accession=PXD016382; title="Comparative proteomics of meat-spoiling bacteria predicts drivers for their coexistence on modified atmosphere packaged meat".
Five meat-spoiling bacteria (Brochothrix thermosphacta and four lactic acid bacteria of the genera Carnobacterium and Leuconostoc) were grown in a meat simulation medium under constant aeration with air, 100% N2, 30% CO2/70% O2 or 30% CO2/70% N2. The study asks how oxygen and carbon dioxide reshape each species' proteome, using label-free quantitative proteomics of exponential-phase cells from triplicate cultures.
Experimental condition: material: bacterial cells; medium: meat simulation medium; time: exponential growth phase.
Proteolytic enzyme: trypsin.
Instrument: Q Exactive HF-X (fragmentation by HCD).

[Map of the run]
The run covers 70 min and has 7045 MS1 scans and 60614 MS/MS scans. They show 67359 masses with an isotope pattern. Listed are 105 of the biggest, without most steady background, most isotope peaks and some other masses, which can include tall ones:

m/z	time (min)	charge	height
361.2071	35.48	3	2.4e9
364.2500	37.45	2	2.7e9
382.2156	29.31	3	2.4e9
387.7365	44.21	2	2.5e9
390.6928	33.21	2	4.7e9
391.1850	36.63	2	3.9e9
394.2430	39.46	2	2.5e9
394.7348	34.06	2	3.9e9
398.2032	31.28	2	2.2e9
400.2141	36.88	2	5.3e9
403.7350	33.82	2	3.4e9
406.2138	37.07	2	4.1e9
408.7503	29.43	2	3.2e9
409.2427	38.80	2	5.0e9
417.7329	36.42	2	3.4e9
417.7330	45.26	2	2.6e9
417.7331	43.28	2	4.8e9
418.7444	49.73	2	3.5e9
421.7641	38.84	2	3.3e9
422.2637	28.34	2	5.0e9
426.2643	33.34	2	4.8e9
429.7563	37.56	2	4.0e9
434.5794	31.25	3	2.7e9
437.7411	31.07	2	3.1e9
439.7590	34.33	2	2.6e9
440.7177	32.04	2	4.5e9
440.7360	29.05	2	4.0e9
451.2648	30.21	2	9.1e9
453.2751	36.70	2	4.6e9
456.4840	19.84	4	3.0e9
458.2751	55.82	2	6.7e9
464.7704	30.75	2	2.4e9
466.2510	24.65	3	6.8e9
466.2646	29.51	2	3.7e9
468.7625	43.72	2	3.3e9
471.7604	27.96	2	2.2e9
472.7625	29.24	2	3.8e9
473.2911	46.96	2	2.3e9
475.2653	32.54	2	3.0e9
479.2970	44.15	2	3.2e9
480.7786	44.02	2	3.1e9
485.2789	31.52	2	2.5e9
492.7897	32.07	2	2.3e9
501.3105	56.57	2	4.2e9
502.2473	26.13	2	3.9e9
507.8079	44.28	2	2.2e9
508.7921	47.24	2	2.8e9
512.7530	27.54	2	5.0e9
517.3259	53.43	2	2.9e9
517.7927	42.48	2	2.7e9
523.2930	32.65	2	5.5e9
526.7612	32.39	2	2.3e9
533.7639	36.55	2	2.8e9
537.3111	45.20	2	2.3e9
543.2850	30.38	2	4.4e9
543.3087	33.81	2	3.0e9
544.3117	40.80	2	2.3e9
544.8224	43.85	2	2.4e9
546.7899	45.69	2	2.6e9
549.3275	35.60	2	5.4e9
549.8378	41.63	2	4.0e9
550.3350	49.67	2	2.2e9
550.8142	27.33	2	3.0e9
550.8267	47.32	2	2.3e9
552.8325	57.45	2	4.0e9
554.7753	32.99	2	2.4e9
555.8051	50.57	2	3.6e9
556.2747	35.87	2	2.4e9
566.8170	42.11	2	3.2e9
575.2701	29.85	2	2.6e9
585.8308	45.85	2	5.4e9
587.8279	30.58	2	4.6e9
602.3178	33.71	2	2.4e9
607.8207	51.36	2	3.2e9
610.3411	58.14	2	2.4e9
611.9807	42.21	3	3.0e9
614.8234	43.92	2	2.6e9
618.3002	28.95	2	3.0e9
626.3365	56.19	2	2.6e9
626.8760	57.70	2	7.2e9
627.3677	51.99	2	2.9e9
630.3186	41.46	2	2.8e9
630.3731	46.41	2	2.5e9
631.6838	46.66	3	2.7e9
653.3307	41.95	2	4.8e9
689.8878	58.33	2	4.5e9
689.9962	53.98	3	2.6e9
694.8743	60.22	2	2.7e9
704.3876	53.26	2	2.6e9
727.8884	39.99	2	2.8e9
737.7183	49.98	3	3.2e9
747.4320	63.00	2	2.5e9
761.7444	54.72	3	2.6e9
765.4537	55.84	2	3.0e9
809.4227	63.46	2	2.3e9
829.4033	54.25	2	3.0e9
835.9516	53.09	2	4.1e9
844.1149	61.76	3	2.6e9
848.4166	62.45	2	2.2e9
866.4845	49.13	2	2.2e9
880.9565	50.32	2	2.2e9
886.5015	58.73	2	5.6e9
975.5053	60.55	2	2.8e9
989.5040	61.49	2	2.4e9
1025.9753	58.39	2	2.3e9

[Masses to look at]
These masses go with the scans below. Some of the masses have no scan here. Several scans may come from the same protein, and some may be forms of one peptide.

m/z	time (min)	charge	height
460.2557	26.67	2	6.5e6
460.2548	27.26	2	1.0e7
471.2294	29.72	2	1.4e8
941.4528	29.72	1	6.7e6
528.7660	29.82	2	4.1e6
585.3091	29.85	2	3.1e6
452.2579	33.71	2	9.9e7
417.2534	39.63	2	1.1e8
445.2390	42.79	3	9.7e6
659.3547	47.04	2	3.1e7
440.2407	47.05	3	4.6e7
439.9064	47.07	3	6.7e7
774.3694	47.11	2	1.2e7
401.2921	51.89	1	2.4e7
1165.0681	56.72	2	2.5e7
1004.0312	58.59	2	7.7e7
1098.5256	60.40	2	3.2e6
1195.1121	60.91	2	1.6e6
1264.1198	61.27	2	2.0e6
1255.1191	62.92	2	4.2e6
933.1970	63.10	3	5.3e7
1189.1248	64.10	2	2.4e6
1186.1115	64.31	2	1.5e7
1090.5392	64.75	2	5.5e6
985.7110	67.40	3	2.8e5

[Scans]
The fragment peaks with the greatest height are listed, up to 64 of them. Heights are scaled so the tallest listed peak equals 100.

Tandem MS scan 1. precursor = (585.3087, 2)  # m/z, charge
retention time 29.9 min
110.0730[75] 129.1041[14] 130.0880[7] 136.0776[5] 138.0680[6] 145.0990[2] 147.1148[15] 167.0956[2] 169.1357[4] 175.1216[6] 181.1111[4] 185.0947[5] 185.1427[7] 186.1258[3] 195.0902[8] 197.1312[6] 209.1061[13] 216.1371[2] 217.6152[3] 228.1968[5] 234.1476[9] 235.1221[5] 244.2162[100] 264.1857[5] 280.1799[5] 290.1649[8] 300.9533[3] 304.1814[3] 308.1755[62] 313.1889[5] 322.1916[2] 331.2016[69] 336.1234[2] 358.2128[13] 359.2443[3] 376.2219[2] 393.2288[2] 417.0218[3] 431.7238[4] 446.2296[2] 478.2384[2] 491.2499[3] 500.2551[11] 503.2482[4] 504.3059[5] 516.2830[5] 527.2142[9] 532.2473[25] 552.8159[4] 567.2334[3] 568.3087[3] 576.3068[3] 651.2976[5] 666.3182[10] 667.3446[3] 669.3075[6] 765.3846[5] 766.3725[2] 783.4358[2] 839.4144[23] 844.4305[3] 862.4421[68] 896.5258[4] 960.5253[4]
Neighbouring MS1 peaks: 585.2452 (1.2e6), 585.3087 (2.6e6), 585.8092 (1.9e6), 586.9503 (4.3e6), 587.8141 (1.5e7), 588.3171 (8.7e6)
Assignments: 110.0730 = imm H, 129.1041 = y1-H2O, 130.0880 = y1-NH3, 136.0776 = imm Y, 147.1148 = y1, 167.0956 = internal GH-CO, 169.1357 = internal PV-CO, 185.0947 = internal PS, 195.0902 = internal GH, 197.1312 = internal PV, 216.1371 = y2-H2O, 234.1476 = y2, 235.1221 = internal HP, 280.1799 = a3, 290.1649 = b3-H2O, 308.1755 = b3, 313.1889 = y3-H2O, 331.2016 = y3, 336.1234 = internal YGD, 431.7238 = y8(2+), 446.2296 = y4, 491.2499 = y9-H2O(2+), 500.2551 = y9(2+), 503.2482 = y5, 532.2473 = internal PVYGD, 576.3068 = precursor-H2O(2+), 666.3182 = y6, 765.3846 = y7, 839.4144 = b8, 844.4305 = y8-H2O, 862.4421 = y8
Match: LGHPVYGDPSK, probability 0.99
Protein: Ribonuclease R (rnr, A0A9Q3XT72)

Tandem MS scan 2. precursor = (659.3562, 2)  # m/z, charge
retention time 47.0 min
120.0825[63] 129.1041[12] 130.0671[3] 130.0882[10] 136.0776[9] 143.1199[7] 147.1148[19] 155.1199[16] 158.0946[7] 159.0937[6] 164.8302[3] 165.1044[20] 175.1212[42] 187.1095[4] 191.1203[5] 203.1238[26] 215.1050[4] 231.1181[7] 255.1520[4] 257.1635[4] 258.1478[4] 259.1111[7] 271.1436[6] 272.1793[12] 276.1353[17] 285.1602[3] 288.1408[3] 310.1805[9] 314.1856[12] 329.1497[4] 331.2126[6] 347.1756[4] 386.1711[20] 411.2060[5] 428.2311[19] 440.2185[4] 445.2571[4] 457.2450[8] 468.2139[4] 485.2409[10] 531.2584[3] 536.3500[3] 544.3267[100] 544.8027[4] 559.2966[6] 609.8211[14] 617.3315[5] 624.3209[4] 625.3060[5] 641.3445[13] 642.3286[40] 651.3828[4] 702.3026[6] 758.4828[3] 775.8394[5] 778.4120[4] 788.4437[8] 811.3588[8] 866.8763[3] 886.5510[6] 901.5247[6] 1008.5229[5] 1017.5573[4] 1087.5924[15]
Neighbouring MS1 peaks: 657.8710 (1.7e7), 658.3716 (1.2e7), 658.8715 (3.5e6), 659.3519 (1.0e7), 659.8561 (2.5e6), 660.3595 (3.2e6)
Assignments: 129.1041 = y1-H2O, 130.0882 = y1-NH3, 136.0776 = imm Y, 147.1148 = y1, 203.1238 = a2, 231.1181 = b2, 288.1408 = b3, 310.1805 = y2, 536.3500 = y4, 609.8211 = y10(2+), 651.3828 = y5, 788.4437 = y6, 901.5247 = y7, 1008.5229 = b9, 1087.5924 = y9
Match: VMGELHDILYK, probability 0.99
Protein: Ribonuclease R (rnr, A0A9Q3XT72)

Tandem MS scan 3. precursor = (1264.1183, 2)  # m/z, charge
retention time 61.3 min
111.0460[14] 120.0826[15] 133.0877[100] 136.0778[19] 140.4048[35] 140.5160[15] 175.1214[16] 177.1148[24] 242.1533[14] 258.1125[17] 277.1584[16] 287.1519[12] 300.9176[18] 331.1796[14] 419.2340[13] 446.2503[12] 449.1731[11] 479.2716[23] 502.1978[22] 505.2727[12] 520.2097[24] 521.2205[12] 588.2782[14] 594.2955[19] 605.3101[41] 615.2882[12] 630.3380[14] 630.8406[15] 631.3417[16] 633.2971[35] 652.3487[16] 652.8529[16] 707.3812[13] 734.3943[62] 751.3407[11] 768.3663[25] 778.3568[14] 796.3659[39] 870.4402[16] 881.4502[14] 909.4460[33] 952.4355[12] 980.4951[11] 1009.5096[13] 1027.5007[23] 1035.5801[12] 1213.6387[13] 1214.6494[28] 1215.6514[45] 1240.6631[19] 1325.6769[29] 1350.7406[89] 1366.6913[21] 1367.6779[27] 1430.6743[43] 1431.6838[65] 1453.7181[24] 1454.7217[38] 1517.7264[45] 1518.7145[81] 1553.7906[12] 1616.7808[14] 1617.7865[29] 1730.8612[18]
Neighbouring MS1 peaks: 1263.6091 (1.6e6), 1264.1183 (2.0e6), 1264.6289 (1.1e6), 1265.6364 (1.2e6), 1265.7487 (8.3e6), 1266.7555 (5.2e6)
Assignments: 120.0826 = imm F, 136.0778 = imm Y, 258.1125 = b3, 449.1731 = internal GEFD, 479.2716 = y4, 502.1978 = b5-H2O, 505.2727 = internal DLYL, 520.2097 = b5, 594.2955 = y5, 615.2882 = b6-H2O, 633.2971 = b6, 707.3812 = y6, 768.3663 = a7, 778.3568 = b7-H2O, 796.3659 = b7, 870.4402 = y7, 881.4502 = a8, 909.4460 = b8, 1430.6743 = y12, 1431.6838 = y12+i, 1453.7181 = y13-CH4SO, 1454.7217 = y13-CH4SO+i, 1517.7264 = y13, 1616.7808 = y14, 1617.7865 = y14+i
Match: AGEFDLYLVSPQTSM(ox)YLDGFQK picked at isotope +2, probability 0.90
Protein: PTS cellobiose transporter subunit IIB (C122C_0503, A0A9Q3XTV3)

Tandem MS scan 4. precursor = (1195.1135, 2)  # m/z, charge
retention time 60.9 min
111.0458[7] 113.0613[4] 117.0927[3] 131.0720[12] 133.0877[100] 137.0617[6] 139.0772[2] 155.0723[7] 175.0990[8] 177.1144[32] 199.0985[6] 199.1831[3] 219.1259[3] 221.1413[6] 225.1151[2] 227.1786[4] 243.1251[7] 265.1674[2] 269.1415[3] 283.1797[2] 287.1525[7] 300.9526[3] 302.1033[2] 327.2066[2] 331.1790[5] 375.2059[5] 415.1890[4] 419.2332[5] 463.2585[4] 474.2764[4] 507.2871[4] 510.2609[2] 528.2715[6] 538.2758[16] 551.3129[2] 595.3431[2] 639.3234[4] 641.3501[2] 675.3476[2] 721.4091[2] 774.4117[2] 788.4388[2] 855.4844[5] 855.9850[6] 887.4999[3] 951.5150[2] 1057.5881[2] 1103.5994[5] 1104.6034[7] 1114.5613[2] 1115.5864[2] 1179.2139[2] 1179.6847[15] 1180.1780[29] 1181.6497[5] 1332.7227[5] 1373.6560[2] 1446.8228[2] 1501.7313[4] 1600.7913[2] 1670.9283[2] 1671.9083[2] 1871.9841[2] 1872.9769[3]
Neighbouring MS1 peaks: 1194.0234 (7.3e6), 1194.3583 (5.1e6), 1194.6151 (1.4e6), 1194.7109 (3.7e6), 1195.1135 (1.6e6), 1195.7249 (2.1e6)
Assignments: 199.1831 = a2, 227.1786 = b2, 474.2764 = y4-CH4SO, 510.2609 = b5-H2O, 528.2715 = b5, 538.2758 = y4, 639.3234 = y5, 641.3501 = b6, 788.4388 = b7, 887.4999 = b8, 951.5150 = y8, 1114.5613 = y9
Match: ILEGDIFVQEEYAQLTPM(ox)FK picked at isotope +2, probability 0.80; ILEGDIFVQ(deam)EEYAQLTPM(ox)FK picked at isotope +1, probability 0.05
Protein: Ribonuclease R (rnr, A0A9Q3XT72)

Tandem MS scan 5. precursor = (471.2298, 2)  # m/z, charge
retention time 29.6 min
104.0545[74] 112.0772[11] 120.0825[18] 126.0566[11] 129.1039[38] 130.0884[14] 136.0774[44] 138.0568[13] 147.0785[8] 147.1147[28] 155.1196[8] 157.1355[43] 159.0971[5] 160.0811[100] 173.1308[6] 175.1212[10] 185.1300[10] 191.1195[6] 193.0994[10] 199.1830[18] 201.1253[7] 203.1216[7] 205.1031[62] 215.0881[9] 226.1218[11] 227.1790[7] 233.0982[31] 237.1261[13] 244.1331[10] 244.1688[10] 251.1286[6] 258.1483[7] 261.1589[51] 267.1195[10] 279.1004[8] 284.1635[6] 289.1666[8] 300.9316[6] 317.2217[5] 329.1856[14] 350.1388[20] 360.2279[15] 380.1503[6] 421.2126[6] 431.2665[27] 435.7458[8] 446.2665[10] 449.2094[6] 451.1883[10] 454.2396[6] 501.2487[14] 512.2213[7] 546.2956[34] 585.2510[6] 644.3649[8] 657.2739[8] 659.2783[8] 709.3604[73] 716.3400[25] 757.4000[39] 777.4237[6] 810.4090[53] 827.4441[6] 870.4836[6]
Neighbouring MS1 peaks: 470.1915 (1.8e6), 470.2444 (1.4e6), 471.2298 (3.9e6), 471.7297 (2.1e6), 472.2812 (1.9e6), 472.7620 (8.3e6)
Assignments: 104.0545 = imm M, 129.1039 = y1-H2O, 130.0884 = y1-NH3, 136.0774 = imm Y, 147.1147 = y1, 205.1031 = a2, 215.0881 = b2-H2O, 233.0982 = b2, 244.1331 = y2-NH3, 261.1589 = y2, 279.1004 = internal YD, 350.1388 = internal YDA, 360.2279 = y3, 380.1503 = internal TYD, 431.2665 = y4, 449.2094 = internal YDAV, 451.1883 = internal TYDA, 546.2956 = y5, 709.3604 = y6, 810.4090 = y7
Match: MTYDAVNK, probability 0.99
Protein: Ribonuclease R (rnr, A0A9Q3XT72)

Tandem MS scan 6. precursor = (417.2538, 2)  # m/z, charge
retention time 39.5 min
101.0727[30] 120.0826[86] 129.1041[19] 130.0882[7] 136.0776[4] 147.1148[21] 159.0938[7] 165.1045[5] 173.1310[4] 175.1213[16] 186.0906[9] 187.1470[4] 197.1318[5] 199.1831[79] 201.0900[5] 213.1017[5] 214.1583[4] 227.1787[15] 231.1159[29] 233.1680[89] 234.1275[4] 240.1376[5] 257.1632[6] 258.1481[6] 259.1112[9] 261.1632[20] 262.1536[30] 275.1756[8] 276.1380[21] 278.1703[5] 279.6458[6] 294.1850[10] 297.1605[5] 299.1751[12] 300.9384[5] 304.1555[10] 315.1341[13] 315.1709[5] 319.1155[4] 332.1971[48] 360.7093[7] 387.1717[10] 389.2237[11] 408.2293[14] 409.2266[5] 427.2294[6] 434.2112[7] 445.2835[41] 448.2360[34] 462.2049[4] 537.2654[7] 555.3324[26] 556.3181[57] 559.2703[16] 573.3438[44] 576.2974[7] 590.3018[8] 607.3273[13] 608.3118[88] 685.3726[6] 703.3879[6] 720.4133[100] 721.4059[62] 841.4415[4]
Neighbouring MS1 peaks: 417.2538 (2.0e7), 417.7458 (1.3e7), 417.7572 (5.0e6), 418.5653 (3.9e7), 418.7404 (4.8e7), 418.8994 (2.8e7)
Assignments: 101.0727 = imm Q, 120.0826 = imm F, 129.1041 = y1-H2O, 130.0882 = y1-NH3, 147.1148 = y1, 186.0906 = internal GQ, 233.1680 = a2, 257.1632 = y2-H2O, 258.1481 = y2-NH3, 261.1632 = b2, 275.1756 = y2, 276.1380 = internal FQ, 299.1751 = internal QIG, 315.1709 = y3-NH3, 332.1971 = y3, 360.7093 = y6(2+), 389.2237 = b3, 445.2835 = y4, 556.3181 = y5-NH3, 573.3438 = y5, 703.3879 = y6-NH3, 720.4133 = y6
Match: IFQIGQK, probability 0.99
Protein: Ribonuclease R (rnr, A0A9Q3XT72)

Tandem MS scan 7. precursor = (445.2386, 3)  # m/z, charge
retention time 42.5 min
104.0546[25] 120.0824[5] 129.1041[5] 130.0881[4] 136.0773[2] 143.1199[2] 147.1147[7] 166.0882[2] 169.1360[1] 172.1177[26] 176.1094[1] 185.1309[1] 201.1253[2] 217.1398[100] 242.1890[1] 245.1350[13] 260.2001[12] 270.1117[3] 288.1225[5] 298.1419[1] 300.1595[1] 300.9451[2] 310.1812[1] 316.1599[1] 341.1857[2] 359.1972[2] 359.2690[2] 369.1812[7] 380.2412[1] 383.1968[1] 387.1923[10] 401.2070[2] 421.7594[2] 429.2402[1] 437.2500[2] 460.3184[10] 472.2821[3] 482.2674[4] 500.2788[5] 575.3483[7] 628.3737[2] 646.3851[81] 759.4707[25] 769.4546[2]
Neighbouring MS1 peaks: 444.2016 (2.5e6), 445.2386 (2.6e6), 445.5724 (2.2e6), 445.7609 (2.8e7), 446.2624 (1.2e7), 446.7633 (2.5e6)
Assignments: 104.0546 = imm M, 130.0881 = y1-NH3, 136.0773 = imm Y, 147.1147 = y1, 310.1812 = y2
Match: VM(ox)GELHDILYK, probability 0.60
Protein: Ribonuclease R (rnr, A0A9Q3XT72), if the peptide is right

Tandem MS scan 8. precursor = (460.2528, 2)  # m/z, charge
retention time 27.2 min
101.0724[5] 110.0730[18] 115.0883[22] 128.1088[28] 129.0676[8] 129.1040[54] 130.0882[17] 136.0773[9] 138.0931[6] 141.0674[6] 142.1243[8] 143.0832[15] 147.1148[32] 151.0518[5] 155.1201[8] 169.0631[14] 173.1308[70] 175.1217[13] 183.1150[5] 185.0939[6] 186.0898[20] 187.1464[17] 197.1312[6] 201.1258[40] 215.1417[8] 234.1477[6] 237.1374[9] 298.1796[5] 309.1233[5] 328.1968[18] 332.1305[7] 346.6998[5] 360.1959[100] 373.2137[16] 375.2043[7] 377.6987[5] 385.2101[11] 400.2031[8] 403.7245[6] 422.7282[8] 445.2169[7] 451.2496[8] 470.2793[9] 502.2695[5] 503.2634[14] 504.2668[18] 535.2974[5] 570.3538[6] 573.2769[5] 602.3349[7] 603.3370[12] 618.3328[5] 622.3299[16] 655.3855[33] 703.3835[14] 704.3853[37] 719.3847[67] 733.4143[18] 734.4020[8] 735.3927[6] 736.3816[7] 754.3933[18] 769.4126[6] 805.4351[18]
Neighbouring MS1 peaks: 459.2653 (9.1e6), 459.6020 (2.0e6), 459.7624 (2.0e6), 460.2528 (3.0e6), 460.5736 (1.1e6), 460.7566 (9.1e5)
Assignments: 101.0724 = imm Q, 129.1040 = y1-H2O, 130.0882 = y1-NH3, 147.1148 = y1, 173.1308 = a2, 183.1150 = b2-H2O, 201.1258 = b2, 298.1796 = b3, 328.1968 = y6-CH4SO(2+), 332.1305 = internal PSM(ox), 360.1959 = y6(2+), 385.2101 = b4, 445.2169 = internal PSM(ox)L, 451.2496 = precursor-H2O(2+), 535.2974 = y4, 573.2769 = internal PSM(ox)LQ, 622.3299 = y5, 655.3855 = y6-CH4SO, 719.3847 = y6
Match: VTPSM(ox)LQK, probability 0.90
Protein: Ribonuclease R (rnr, A0A9Q3XT72)
Probable second peptide in the scan: LTTVQAER, 2+, precursor 459.26. Ions: 175.1217 = y1, 215.1417 = b2, 375.2043 = y3, 503.2634 = y4, 602.3349 = y5, 703.3835 = y6

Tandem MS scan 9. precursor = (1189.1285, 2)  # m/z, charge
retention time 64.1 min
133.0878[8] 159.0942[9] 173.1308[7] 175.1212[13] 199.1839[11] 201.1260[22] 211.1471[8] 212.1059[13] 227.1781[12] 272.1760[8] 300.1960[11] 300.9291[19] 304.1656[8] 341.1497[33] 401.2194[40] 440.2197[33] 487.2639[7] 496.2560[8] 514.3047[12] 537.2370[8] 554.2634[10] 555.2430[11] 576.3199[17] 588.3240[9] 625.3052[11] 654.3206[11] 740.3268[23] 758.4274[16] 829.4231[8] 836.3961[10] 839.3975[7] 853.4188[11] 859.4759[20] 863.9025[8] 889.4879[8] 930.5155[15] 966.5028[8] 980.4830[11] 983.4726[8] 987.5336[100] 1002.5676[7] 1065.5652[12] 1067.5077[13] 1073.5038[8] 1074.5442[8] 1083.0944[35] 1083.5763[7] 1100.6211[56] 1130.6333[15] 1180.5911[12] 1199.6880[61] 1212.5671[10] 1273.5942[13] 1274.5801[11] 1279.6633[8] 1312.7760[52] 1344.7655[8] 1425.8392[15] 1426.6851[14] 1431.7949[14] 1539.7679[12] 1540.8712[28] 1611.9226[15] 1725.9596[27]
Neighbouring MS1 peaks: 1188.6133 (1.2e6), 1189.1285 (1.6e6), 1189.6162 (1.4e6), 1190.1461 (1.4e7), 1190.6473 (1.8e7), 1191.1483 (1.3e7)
Assignments: 175.1212 = y1, 304.1656 = y2, 401.2194 = y3, 514.3047 = y4, 889.4879 = y7, 1002.5676 = y8, 1130.6333 = y9, 1344.7655 = y11, 1431.7949 = y12
Match: TAMGIEETLSTIQLDFLLPER, probability 0.90
Protein: Threonine--tRNA ligase (thrS, A0A2R7ZZW9, Carnobacterium divergens)

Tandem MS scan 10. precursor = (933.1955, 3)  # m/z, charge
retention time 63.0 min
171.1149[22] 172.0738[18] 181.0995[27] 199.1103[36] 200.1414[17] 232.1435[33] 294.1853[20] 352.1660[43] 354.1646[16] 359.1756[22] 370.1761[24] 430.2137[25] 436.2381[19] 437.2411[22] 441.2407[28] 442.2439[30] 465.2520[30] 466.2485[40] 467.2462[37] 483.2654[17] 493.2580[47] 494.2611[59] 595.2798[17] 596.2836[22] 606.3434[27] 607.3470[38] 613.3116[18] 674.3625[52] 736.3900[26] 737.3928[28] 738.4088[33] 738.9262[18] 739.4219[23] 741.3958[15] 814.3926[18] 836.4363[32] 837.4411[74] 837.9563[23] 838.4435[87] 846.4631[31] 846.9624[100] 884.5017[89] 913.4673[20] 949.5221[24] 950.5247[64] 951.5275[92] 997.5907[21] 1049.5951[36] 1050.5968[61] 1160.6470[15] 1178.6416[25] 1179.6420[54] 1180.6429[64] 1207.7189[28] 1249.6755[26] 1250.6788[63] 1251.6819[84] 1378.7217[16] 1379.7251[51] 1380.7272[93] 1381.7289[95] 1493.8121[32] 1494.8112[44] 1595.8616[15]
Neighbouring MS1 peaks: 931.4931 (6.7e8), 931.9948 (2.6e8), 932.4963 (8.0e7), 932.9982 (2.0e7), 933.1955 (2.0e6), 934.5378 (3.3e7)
Assignments: 171.1149 = b2, 607.3470 = y11-H2O(2+), 674.3625 = y6, 884.5017 = y8, 997.5907 = y9, 1160.6470 = y10, 1207.7189 = b12
Match: IGQEVGKPVVSIPFNAYIPIPMGIEK picked at isotope +1, probability 0.70; IGQEVGKPVVSIPFN(deam)AYIPIPMGIEK, probability 0.20
Protein: PTS cellobiose transporter subunit IIB (C122C_0503, A0A9Q3XTV3)

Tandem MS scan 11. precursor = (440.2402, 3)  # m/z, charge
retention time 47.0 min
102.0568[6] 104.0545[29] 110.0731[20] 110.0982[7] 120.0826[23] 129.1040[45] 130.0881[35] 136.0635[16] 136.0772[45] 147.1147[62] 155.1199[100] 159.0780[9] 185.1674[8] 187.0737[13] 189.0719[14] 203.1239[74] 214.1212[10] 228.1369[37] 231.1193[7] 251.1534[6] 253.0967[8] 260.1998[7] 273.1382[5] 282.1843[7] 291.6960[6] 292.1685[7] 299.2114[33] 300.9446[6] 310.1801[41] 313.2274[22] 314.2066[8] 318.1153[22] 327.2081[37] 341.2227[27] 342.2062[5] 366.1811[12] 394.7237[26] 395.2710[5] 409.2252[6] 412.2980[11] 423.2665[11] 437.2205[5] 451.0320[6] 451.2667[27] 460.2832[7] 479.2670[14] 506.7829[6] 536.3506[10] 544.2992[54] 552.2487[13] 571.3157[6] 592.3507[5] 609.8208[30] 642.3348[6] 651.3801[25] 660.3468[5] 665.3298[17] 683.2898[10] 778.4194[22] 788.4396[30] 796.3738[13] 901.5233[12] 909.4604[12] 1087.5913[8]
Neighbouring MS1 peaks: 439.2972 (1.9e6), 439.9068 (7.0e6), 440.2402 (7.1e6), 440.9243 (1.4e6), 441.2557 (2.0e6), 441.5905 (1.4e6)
Assignments: 102.0568 = imm E, 104.0545 = imm M, 110.0731 = imm H, 129.1040 = y1-H2O, 130.0881 = y1-NH3, 136.0772 = imm Y, 147.1147 = y1, 159.0780 = internal GE-CO, 187.0737 = internal GE, 189.0719 = internal MG, 203.1239 = a2, 231.1193 = b2, 251.1534 = internal LH, 253.0967 = internal HD, 292.1685 = y2-H2O, 310.1801 = y2, 318.1153 = internal MGE, 342.2062 = internal DIL, 366.1811 = internal LHD, 394.7237 = y6(2+), 423.2665 = y3, 437.2205 = internal GELH, 451.2667 = y7(2+), 479.2670 = internal LHDI, 506.7829 = y8-H2O(2+), 536.3506 = y4, 544.2992 = y9(2+), 609.8208 = y10(2+), 651.3801 = y5, 788.4396 = y6, 901.5233 = y7, 1087.5913 = y9
Match: VMGELHDILYK picked at isotope +1, probability 0.99
Protein: Ribonuclease R (rnr, A0A9Q3XT72)

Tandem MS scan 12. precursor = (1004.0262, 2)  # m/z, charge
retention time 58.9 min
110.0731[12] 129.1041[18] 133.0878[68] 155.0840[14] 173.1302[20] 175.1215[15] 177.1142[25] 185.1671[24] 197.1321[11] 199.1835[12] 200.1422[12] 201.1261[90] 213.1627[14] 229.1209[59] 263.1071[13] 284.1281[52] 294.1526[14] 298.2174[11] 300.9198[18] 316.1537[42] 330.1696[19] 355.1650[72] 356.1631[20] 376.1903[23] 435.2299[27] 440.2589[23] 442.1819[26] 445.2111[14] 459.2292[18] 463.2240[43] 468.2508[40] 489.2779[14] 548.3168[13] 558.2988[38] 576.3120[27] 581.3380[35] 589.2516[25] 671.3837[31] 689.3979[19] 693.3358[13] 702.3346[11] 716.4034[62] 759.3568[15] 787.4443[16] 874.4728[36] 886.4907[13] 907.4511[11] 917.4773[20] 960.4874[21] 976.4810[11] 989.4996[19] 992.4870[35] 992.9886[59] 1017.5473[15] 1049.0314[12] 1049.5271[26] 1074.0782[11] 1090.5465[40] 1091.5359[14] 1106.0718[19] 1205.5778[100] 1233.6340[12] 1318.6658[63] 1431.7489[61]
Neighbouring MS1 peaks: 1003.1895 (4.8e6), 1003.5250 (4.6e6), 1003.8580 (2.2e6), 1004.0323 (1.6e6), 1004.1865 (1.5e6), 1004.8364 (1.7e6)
Assignments: 173.1302 = a2, 175.1215 = y1, 201.1261 = b2, 229.1209 = internal ID, 263.1071 = internal DF, 316.1537 = b3, 330.1696 = internal IDT, 376.1903 = internal DFI, 435.2299 = a4, 445.2111 = b4-H2O, 463.2240 = b4, 489.2779 = internal DFIL, 548.3168 = a5, 558.2988 = b5-H2O, 576.3120 = b5, 671.3837 = b6-H2O, 689.3979 = b6, 716.4034 = y6, 787.4443 = y7, 874.4728 = y8, 989.4996 = y9, 1090.5465 = y10, 1205.5778 = y11, 1318.6658 = y12, 1431.7489 = y13
Match: TVDFILIDTDSAPTTEIR, probability 0.90
Protein: Ribonuclease R (rnr, A0A9Q3XT72)

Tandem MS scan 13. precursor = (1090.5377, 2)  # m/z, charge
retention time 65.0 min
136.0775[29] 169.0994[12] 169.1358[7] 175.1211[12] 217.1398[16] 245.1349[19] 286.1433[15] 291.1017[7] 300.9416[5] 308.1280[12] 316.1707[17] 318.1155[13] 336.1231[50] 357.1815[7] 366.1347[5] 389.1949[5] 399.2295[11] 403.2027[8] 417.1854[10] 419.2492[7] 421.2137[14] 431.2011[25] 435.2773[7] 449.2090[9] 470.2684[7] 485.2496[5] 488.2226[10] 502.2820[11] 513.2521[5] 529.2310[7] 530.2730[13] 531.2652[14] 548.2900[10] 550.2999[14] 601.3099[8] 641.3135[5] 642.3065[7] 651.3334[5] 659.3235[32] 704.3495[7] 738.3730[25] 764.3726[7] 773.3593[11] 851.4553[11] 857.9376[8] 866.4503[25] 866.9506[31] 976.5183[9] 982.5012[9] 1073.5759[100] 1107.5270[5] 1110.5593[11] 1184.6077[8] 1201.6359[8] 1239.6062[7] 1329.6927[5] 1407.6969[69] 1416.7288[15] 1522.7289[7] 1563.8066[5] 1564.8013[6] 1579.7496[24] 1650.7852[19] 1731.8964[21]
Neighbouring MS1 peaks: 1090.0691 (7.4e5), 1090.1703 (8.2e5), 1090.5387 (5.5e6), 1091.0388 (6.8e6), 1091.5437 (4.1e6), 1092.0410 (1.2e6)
Assignments: 175.1211 = y1, 217.1398 = a2, 245.1349 = b2, 286.1433 = internal ADV, 316.1707 = b3, 318.1155 = internal MAD, 357.1815 = internal ADVA, 403.2027 = a4, 417.1854 = internal MADV, 419.2492 = y3, 431.2011 = b4, 530.2730 = b5, 601.3099 = b6, 651.3334 = y5, 704.3495 = y12(2+), 738.3730 = y6, 773.3593 = b8, 851.4553 = y7, 982.5012 = y8, 1110.5593 = y9, 1239.6062 = y10, 1407.6969 = y12, 1522.7289 = y13, 1579.7496 = y14, 1650.7852 = y15
Match: LMADVAGDPAEQMISTMMLR, probability 0.90
Protein: Ribonuclease R (rnr, A0A9Q3XT72)

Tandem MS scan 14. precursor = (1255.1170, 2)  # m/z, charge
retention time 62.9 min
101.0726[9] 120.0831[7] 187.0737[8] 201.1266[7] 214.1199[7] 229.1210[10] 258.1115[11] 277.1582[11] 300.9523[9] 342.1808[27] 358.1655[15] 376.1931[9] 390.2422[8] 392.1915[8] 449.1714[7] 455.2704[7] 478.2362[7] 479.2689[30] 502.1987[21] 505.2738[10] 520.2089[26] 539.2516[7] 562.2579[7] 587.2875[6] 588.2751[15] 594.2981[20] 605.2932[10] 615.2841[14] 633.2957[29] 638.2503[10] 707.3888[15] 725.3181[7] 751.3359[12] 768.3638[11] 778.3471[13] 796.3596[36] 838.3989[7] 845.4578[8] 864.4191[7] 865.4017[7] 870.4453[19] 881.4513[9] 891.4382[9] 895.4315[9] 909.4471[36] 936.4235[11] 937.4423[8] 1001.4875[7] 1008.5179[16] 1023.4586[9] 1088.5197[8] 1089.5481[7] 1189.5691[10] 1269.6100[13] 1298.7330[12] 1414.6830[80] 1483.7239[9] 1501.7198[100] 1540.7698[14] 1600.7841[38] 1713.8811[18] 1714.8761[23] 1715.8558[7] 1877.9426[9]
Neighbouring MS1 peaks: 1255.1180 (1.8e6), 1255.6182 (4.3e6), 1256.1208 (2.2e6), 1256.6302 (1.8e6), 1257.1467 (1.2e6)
Assignments: 101.0726 = a2, 120.0831 = imm F, 187.0737 = internal GE, 201.1266 = internal DL-CO, 229.1210 = internal DL, 258.1115 = b3, 277.1582 = internal LY, 376.1931 = internal FDL, 390.2422 = internal LYL, 449.1714 = internal GEFD, 479.2689 = y4, 502.1987 = b5-H2O, 505.2738 = internal DLYL, 520.2089 = b5, 594.2981 = y5, 615.2841 = b6-H2O, 633.2957 = b6, 768.3638 = a7, 778.3471 = b7-H2O, 796.3596 = b7, 870.4453 = y7, 881.4513 = a8, 891.4382 = b8-H2O, 909.4471 = b8, 1001.4875 = y8, 1008.5179 = b9, 1088.5197 = y9, 1189.5691 = y10, 1414.6830 = y12, 1501.7198 = y13, 1600.7841 = y14, 1713.8811 = y15, 1714.8761 = y15+i
Match: AGEFDLYLVSPQTSMYLDGFQK, probability 0.99
Protein: PTS cellobiose transporter subunit IIB (C122C_0503, A0A9Q3XTV3)

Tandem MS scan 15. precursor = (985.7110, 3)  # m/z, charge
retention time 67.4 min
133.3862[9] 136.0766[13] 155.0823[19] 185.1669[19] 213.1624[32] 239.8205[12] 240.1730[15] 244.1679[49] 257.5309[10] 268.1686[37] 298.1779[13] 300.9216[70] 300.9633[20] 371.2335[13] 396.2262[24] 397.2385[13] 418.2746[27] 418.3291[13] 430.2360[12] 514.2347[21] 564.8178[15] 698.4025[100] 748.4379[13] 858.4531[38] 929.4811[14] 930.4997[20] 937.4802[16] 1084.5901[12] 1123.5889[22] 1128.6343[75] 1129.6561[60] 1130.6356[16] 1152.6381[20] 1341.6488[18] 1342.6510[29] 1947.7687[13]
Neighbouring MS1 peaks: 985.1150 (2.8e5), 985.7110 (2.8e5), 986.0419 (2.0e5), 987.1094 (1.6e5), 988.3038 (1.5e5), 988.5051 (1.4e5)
Assignments: no ion series assigned
Match: no confident match

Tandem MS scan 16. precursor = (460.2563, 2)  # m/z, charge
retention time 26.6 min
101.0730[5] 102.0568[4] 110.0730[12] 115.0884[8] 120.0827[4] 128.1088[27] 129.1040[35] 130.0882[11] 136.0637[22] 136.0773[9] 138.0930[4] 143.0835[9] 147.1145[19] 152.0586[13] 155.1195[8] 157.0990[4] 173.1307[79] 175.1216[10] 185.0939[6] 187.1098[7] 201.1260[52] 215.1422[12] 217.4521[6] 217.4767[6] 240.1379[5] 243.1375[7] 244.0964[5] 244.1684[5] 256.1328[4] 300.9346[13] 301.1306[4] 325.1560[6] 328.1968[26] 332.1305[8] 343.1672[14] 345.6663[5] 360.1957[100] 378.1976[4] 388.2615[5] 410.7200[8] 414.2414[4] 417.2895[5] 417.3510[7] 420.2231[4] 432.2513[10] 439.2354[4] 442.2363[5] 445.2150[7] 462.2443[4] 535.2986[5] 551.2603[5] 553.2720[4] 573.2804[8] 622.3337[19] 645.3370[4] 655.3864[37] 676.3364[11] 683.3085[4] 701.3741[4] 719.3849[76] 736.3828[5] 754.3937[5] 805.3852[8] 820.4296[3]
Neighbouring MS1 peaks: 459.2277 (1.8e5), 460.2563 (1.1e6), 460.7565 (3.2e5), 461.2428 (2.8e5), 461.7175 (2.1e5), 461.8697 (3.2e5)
Same precursor as scan 8. The peaks in common include scan 8's b2, y1, y4, y5, y6 and y6(2+).
Assignments: 101.0730 = imm Q, 129.1040 = y1-H2O, 130.0882 = y1-NH3, 147.1145 = y1, 157.0990 = internal PS-CO, 173.1307 = a2, 185.0939 = internal PS, 201.1260 = b2, 328.1968 = y6-CH4SO(2+), 332.1305 = internal PSM(ox), 360.1957 = y6(2+), 388.2615 = y3, 410.7200 = y7(2+), 445.2150 = internal PSM(ox)L, 535.2986 = y4, 573.2804 = internal PSM(ox)LQ, 622.3337 = y5, 645.3370 = b6, 655.3864 = y6-CH4SO, 701.3741 = y6-H2O, 719.3849 = y6, 820.4296 = y7
Match: VTPSM(ox)LQK, probability 0.99
Protein: Ribonuclease R (rnr, A0A9Q3XT72)

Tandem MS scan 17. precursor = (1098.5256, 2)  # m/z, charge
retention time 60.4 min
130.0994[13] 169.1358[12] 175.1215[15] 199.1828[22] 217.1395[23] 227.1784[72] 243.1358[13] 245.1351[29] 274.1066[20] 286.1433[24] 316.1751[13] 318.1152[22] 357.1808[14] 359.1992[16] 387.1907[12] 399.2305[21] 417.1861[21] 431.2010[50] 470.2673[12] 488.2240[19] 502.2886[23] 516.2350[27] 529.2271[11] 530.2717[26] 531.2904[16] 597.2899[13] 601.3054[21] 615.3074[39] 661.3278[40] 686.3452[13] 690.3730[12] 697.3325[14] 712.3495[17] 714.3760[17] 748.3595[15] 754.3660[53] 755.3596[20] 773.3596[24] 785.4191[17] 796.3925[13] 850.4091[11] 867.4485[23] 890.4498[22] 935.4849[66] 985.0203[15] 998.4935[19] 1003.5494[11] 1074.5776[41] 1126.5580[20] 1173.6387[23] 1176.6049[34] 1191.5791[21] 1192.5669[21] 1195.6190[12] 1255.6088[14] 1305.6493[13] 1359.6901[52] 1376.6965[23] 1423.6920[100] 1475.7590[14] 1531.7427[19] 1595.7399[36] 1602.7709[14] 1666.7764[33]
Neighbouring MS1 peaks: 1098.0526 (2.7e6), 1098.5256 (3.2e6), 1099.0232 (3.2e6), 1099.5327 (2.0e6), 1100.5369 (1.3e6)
Against scan 13, this peptide measures about 15.98 Da heavier. Shared peaks include scan 13's b2, b3, b4, b5, b6, b8 and y1. Shifted by that mass: scan 13's y6 to 754.3660, y7 to 867.4485, y8 to 998.4935, y9 to 1126.5580, y10 to 1255.6088.
Assignments: 175.1215 = y1, 217.1395 = a2, 245.1351 = b2, 286.1433 = internal ADV, 316.1751 = b3, 318.1152 = internal MAD, 357.1808 = internal ADVA, 417.1861 = internal MADV, 431.2010 = b4, 502.2886 = y4-CH4SO, 530.2717 = b5, 601.3054 = b6, 690.3730 = y6-CH4SO, 712.3495 = y12(2+), 754.3660 = y6, 773.3596 = b8, 867.4485 = y7, 998.4935 = y8, 1126.5580 = y9, 1255.6088 = y10, 1359.6901 = y12-CH4SO, 1423.6920 = y12, 1531.7427 = y14-CH4SO, 1595.7399 = y14, 1602.7709 = y15-CH4SO, 1666.7764 = y15
Match: LMADVAGDPAEQMISTM(ox)MLR, probability 0.50; LMADVAGDPAEQMISTMM(ox)LR, probability 0.50
Protein: Ribonuclease R (rnr, A0A9Q3XT72)

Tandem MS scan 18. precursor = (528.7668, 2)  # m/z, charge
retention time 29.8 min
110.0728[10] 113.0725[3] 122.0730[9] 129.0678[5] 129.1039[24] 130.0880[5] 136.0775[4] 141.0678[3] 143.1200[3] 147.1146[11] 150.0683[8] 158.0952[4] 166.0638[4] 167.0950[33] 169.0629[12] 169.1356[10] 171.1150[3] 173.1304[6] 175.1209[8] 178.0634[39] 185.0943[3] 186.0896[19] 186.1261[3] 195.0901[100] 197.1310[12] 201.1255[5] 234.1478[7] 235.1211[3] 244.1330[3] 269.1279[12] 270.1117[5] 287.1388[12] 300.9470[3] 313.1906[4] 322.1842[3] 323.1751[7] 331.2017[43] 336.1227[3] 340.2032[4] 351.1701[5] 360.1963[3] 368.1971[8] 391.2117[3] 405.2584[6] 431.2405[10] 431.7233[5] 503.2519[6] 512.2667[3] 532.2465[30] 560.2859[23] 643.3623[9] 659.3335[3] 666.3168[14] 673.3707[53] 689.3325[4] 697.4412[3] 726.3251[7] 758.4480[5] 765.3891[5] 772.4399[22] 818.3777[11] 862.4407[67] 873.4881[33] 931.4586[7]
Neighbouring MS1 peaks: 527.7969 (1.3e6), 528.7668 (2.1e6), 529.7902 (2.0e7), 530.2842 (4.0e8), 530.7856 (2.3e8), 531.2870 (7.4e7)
Against scan 1, this peptide measures about 113.08 Da lighter. The two peak together, so the shorter may have broken off the longer in the ion source. Shared peaks include that scan's y1, y2, y3, y5, y6, y7, y8 and y8(2+). Shifted by that mass: scan 1's b3 to 195.0901 (b2 here), b8 to 726.3251 (b7 here).
Assignments: 110.0728 = imm H, 129.1039 = y1-H2O, 130.0880 = y1-NH3, 136.0775 = imm Y, 147.1146 = y1, 167.0950 = a2, 169.1356 = internal PV-CO, 185.0943 = internal PS, 195.0901 = b2, 197.1310 = internal PV, 234.1478 = y2, 235.1211 = internal HP, 270.1117 = internal GDP, 313.1906 = y3-H2O, 331.2017 = y3, 336.1227 = internal YGD, 360.1963 = internal PVY, 391.2117 = b4, 431.7233 = y8(2+), 503.2519 = y5, 532.2465 = internal PVYGD, 666.3168 = y6, 726.3251 = b7, 765.3891 = y7, 862.4407 = y8
Match: GHPVYGDPSK, probability 0.99
Protein: Ribonuclease R (rnr, A0A9Q3XT72)

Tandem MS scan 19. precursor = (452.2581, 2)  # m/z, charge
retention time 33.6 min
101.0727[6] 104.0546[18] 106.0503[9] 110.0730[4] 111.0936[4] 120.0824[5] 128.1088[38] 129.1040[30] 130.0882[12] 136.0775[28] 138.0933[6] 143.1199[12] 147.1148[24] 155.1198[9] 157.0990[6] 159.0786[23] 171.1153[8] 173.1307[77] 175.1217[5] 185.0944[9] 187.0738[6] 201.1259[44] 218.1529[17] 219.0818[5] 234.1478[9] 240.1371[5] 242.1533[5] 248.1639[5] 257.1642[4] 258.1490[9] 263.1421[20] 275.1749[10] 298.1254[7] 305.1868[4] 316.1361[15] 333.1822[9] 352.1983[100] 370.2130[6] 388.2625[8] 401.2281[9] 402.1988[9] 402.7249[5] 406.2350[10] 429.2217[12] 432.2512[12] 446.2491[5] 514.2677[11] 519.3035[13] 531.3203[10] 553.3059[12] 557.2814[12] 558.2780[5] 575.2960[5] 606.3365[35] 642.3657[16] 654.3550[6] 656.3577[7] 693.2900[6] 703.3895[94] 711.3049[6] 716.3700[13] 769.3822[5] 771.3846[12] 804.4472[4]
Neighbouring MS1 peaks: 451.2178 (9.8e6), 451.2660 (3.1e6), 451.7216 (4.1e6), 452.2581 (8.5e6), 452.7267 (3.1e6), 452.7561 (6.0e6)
Compared with scan 8, the neutral mass is about 15.99 Da lighter. Recurring here: that scan's b2 and y1. Moved by the same mass, divided by the ion's charge: that scan's y4 to 519.3035, y5 to 606.3365, y6 to 703.3895, y6(2+) to 352.1983.
Assignments: 101.0727 = imm Q, 104.0546 = imm M, 129.1040 = y1-H2O, 130.0882 = y1-NH3, 147.1148 = y1, 157.0990 = internal PS-CO, 173.1307 = a2, 185.0944 = internal PS, 201.1259 = b2, 219.0818 = internal SM, 242.1533 = internal LQ, 257.1642 = y2-H2O, 258.1490 = y2-NH3, 275.1749 = y2, 298.1254 = internal PSM-H2O, 316.1361 = internal PSM, 352.1983 = y6(2+), 388.2625 = y3, 402.7249 = y7(2+), 429.2217 = internal PSML, 519.3035 = y4, 557.2814 = internal PSMLQ, 606.3365 = y5, 703.3895 = y6
Match: VTPSMLQK, probability 0.99
Protein: Ribonuclease R (rnr, A0A9Q3XT72)
Probable second peptide in the scan: VEHEESLVVDAK, 3+, precursor 452.24. Ions: 218.1529 = y2, 333.1822 = y3, 432.2512 = y4, 531.3203 = y5, 711.3049 = b6

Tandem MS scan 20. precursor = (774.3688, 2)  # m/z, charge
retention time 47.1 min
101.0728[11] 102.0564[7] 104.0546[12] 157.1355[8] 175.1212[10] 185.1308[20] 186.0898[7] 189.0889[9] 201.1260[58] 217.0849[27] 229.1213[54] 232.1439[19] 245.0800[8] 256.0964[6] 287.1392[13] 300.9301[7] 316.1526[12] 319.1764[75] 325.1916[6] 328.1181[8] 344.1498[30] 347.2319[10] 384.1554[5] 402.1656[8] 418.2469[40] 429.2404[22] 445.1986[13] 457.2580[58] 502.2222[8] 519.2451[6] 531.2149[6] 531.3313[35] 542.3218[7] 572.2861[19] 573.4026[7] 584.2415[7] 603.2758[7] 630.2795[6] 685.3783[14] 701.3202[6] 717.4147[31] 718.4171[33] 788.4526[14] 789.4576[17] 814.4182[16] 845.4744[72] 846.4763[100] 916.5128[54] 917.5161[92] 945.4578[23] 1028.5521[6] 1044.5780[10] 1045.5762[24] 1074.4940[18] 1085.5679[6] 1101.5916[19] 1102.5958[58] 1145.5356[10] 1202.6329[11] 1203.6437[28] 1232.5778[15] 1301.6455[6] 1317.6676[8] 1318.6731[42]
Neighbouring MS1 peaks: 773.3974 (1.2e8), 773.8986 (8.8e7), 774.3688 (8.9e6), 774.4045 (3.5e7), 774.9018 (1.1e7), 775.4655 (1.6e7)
Assignments: 101.0728 = imm Q, 102.0564 = imm E, 104.0546 = imm M, 157.1355 = a2, 175.1212 = y1, 185.1308 = b2, 232.1439 = y2, 457.2580 = y4, 572.2861 = y5, 685.3783 = y6, 814.4182 = y7, 945.4578 = y8, 1074.4940 = y9, 1145.5356 = y10, 1232.5778 = y11
Match: LAMSAEMEIDPQGR, probability 0.90
Protein: Ribonuclease R (rnr, A0A9Q3XT72)
Probable second peptide in the scan: VEDTGQAGAWLVSGR, 2+, precursor 773.40. Ions: 229.1213 = b2, 319.1764 = y3, 344.1498 = b3, 418.2469 = y4, 445.1986 = b4, 502.2222 = b5, 531.3313 = y5, 630.2795 = b6, 701.3202 = b7, 717.4147 = y6, 788.4526 = y7, 845.4744 = y8, 916.5128 = y9, 1044.5780 = y10, 1101.5916 = y11, 1317.6676 = y13

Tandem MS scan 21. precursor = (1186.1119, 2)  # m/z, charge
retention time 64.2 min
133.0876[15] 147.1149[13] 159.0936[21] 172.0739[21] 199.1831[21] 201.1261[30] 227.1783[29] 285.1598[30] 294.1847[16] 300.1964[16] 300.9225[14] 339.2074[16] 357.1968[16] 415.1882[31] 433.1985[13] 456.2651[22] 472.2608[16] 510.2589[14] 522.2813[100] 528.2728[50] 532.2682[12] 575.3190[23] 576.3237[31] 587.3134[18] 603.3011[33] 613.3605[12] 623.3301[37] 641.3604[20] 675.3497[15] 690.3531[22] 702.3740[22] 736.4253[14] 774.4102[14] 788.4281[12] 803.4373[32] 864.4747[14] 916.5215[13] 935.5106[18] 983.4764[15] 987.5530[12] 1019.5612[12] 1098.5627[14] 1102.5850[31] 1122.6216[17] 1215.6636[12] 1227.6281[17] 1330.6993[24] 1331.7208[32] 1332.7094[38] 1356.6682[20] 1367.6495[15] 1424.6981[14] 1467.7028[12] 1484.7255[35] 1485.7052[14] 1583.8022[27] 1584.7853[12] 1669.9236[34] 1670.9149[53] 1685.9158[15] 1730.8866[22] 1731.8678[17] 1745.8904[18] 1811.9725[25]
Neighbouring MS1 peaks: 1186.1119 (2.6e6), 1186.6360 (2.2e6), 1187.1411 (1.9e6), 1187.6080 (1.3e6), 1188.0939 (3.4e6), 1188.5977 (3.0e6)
Assignments: 147.1149 = y1, 199.1831 = a2, 227.1783 = b2, 294.1847 = y2, 415.1882 = internal LEGD, 510.2589 = b5-H2O, 522.2813 = y4, 528.2728 = b5, 613.3605 = a6, 623.3301 = y5, 641.3604 = b6, 788.4281 = b7, 864.4747 = y7, 935.5106 = y8, 1227.6281 = y10, 1356.6682 = y11, 1467.7028 = y12-NH3, 1484.7255 = y12, 1583.8022 = y13, 1730.8866 = b15-H2O, 1731.8678 = b15-NH3
Match: ILEGDIFVQEEYAQLTPMFK, probability 0.99
Protein: Ribonuclease R (rnr, A0A9Q3XT72)

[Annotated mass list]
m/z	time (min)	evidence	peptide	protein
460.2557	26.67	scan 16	VTPSM(ox)LQK	rnr
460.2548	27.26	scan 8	VTPSM(ox)LQK	rnr
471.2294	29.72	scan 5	MTYDAVNK	rnr
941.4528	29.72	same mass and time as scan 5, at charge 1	MTYDAVNK	rnr
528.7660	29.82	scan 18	GHPVYGDPSK	rnr
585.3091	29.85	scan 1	LGHPVYGDPSK	rnr
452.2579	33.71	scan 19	VTPSMLQK	rnr
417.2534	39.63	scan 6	IFQIGQK	rnr
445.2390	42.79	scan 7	VM(ox)GELHDILYK (uncertain)	rnr, if the peptide is right
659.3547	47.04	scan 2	VMGELHDILYK	rnr
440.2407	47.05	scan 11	VMGELHDILYK picked at isotope +1	rnr
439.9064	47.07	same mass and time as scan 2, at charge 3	VMGELHDILYK	rnr
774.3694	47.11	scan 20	LAMSAEMEIDPQGR	rnr
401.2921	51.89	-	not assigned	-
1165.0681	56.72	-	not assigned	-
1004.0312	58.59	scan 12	TVDFILIDTDSAPTTEIR	rnr
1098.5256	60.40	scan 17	LMADVAGDPAEQMISTM(ox)MLR (site uncertain)	rnr
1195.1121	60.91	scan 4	ILEGDIFVQEEYAQLTPM(ox)FK picked at isotope +2 (uncertain)	rnr
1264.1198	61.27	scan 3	AGEFDLYLVSPQTSM(ox)YLDGFQK picked at isotope +2	PTS cellobiose transporter subunit IIB (A0A9Q3XTV3)
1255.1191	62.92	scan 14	AGEFDLYLVSPQTSMYLDGFQK	PTS cellobiose transporter subunit IIB (A0A9Q3XTV3)
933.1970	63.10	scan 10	IGQEVGKPVVSIPFNAYIPIPMGIEK picked at isotope +1 (uncertain)	PTS cellobiose transporter subunit IIB (A0A9Q3XTV3)
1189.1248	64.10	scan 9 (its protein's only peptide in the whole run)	TAMGIEETLSTIQLDFLLPER	thrS (rests on one peptide)
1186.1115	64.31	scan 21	ILEGDIFVQEEYAQLTPMFK	rnr
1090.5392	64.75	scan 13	LMADVAGDPAEQMISTMMLR	rnr
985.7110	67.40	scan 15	not assigned	-

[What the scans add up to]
- Scans 1, 2, 4, 5, 6, 8, 11, 12, 13, 16, 17, 18, 19, 20 and 21: 10 peptides of Ribonuclease R (rnr, A0A9Q3XT72). These scans cover residues 345-358, 375-413, 498-536, 686-692 and 706-723 of its 774 residues. Scan 7 may belong here too.
- Scans 3, 10 and 14: 2 peptides of PTS cellobiose transporter subunit IIB (C122C_0503, A0A9Q3XTV3). These scans cover residues 48-95 of its 104 residues.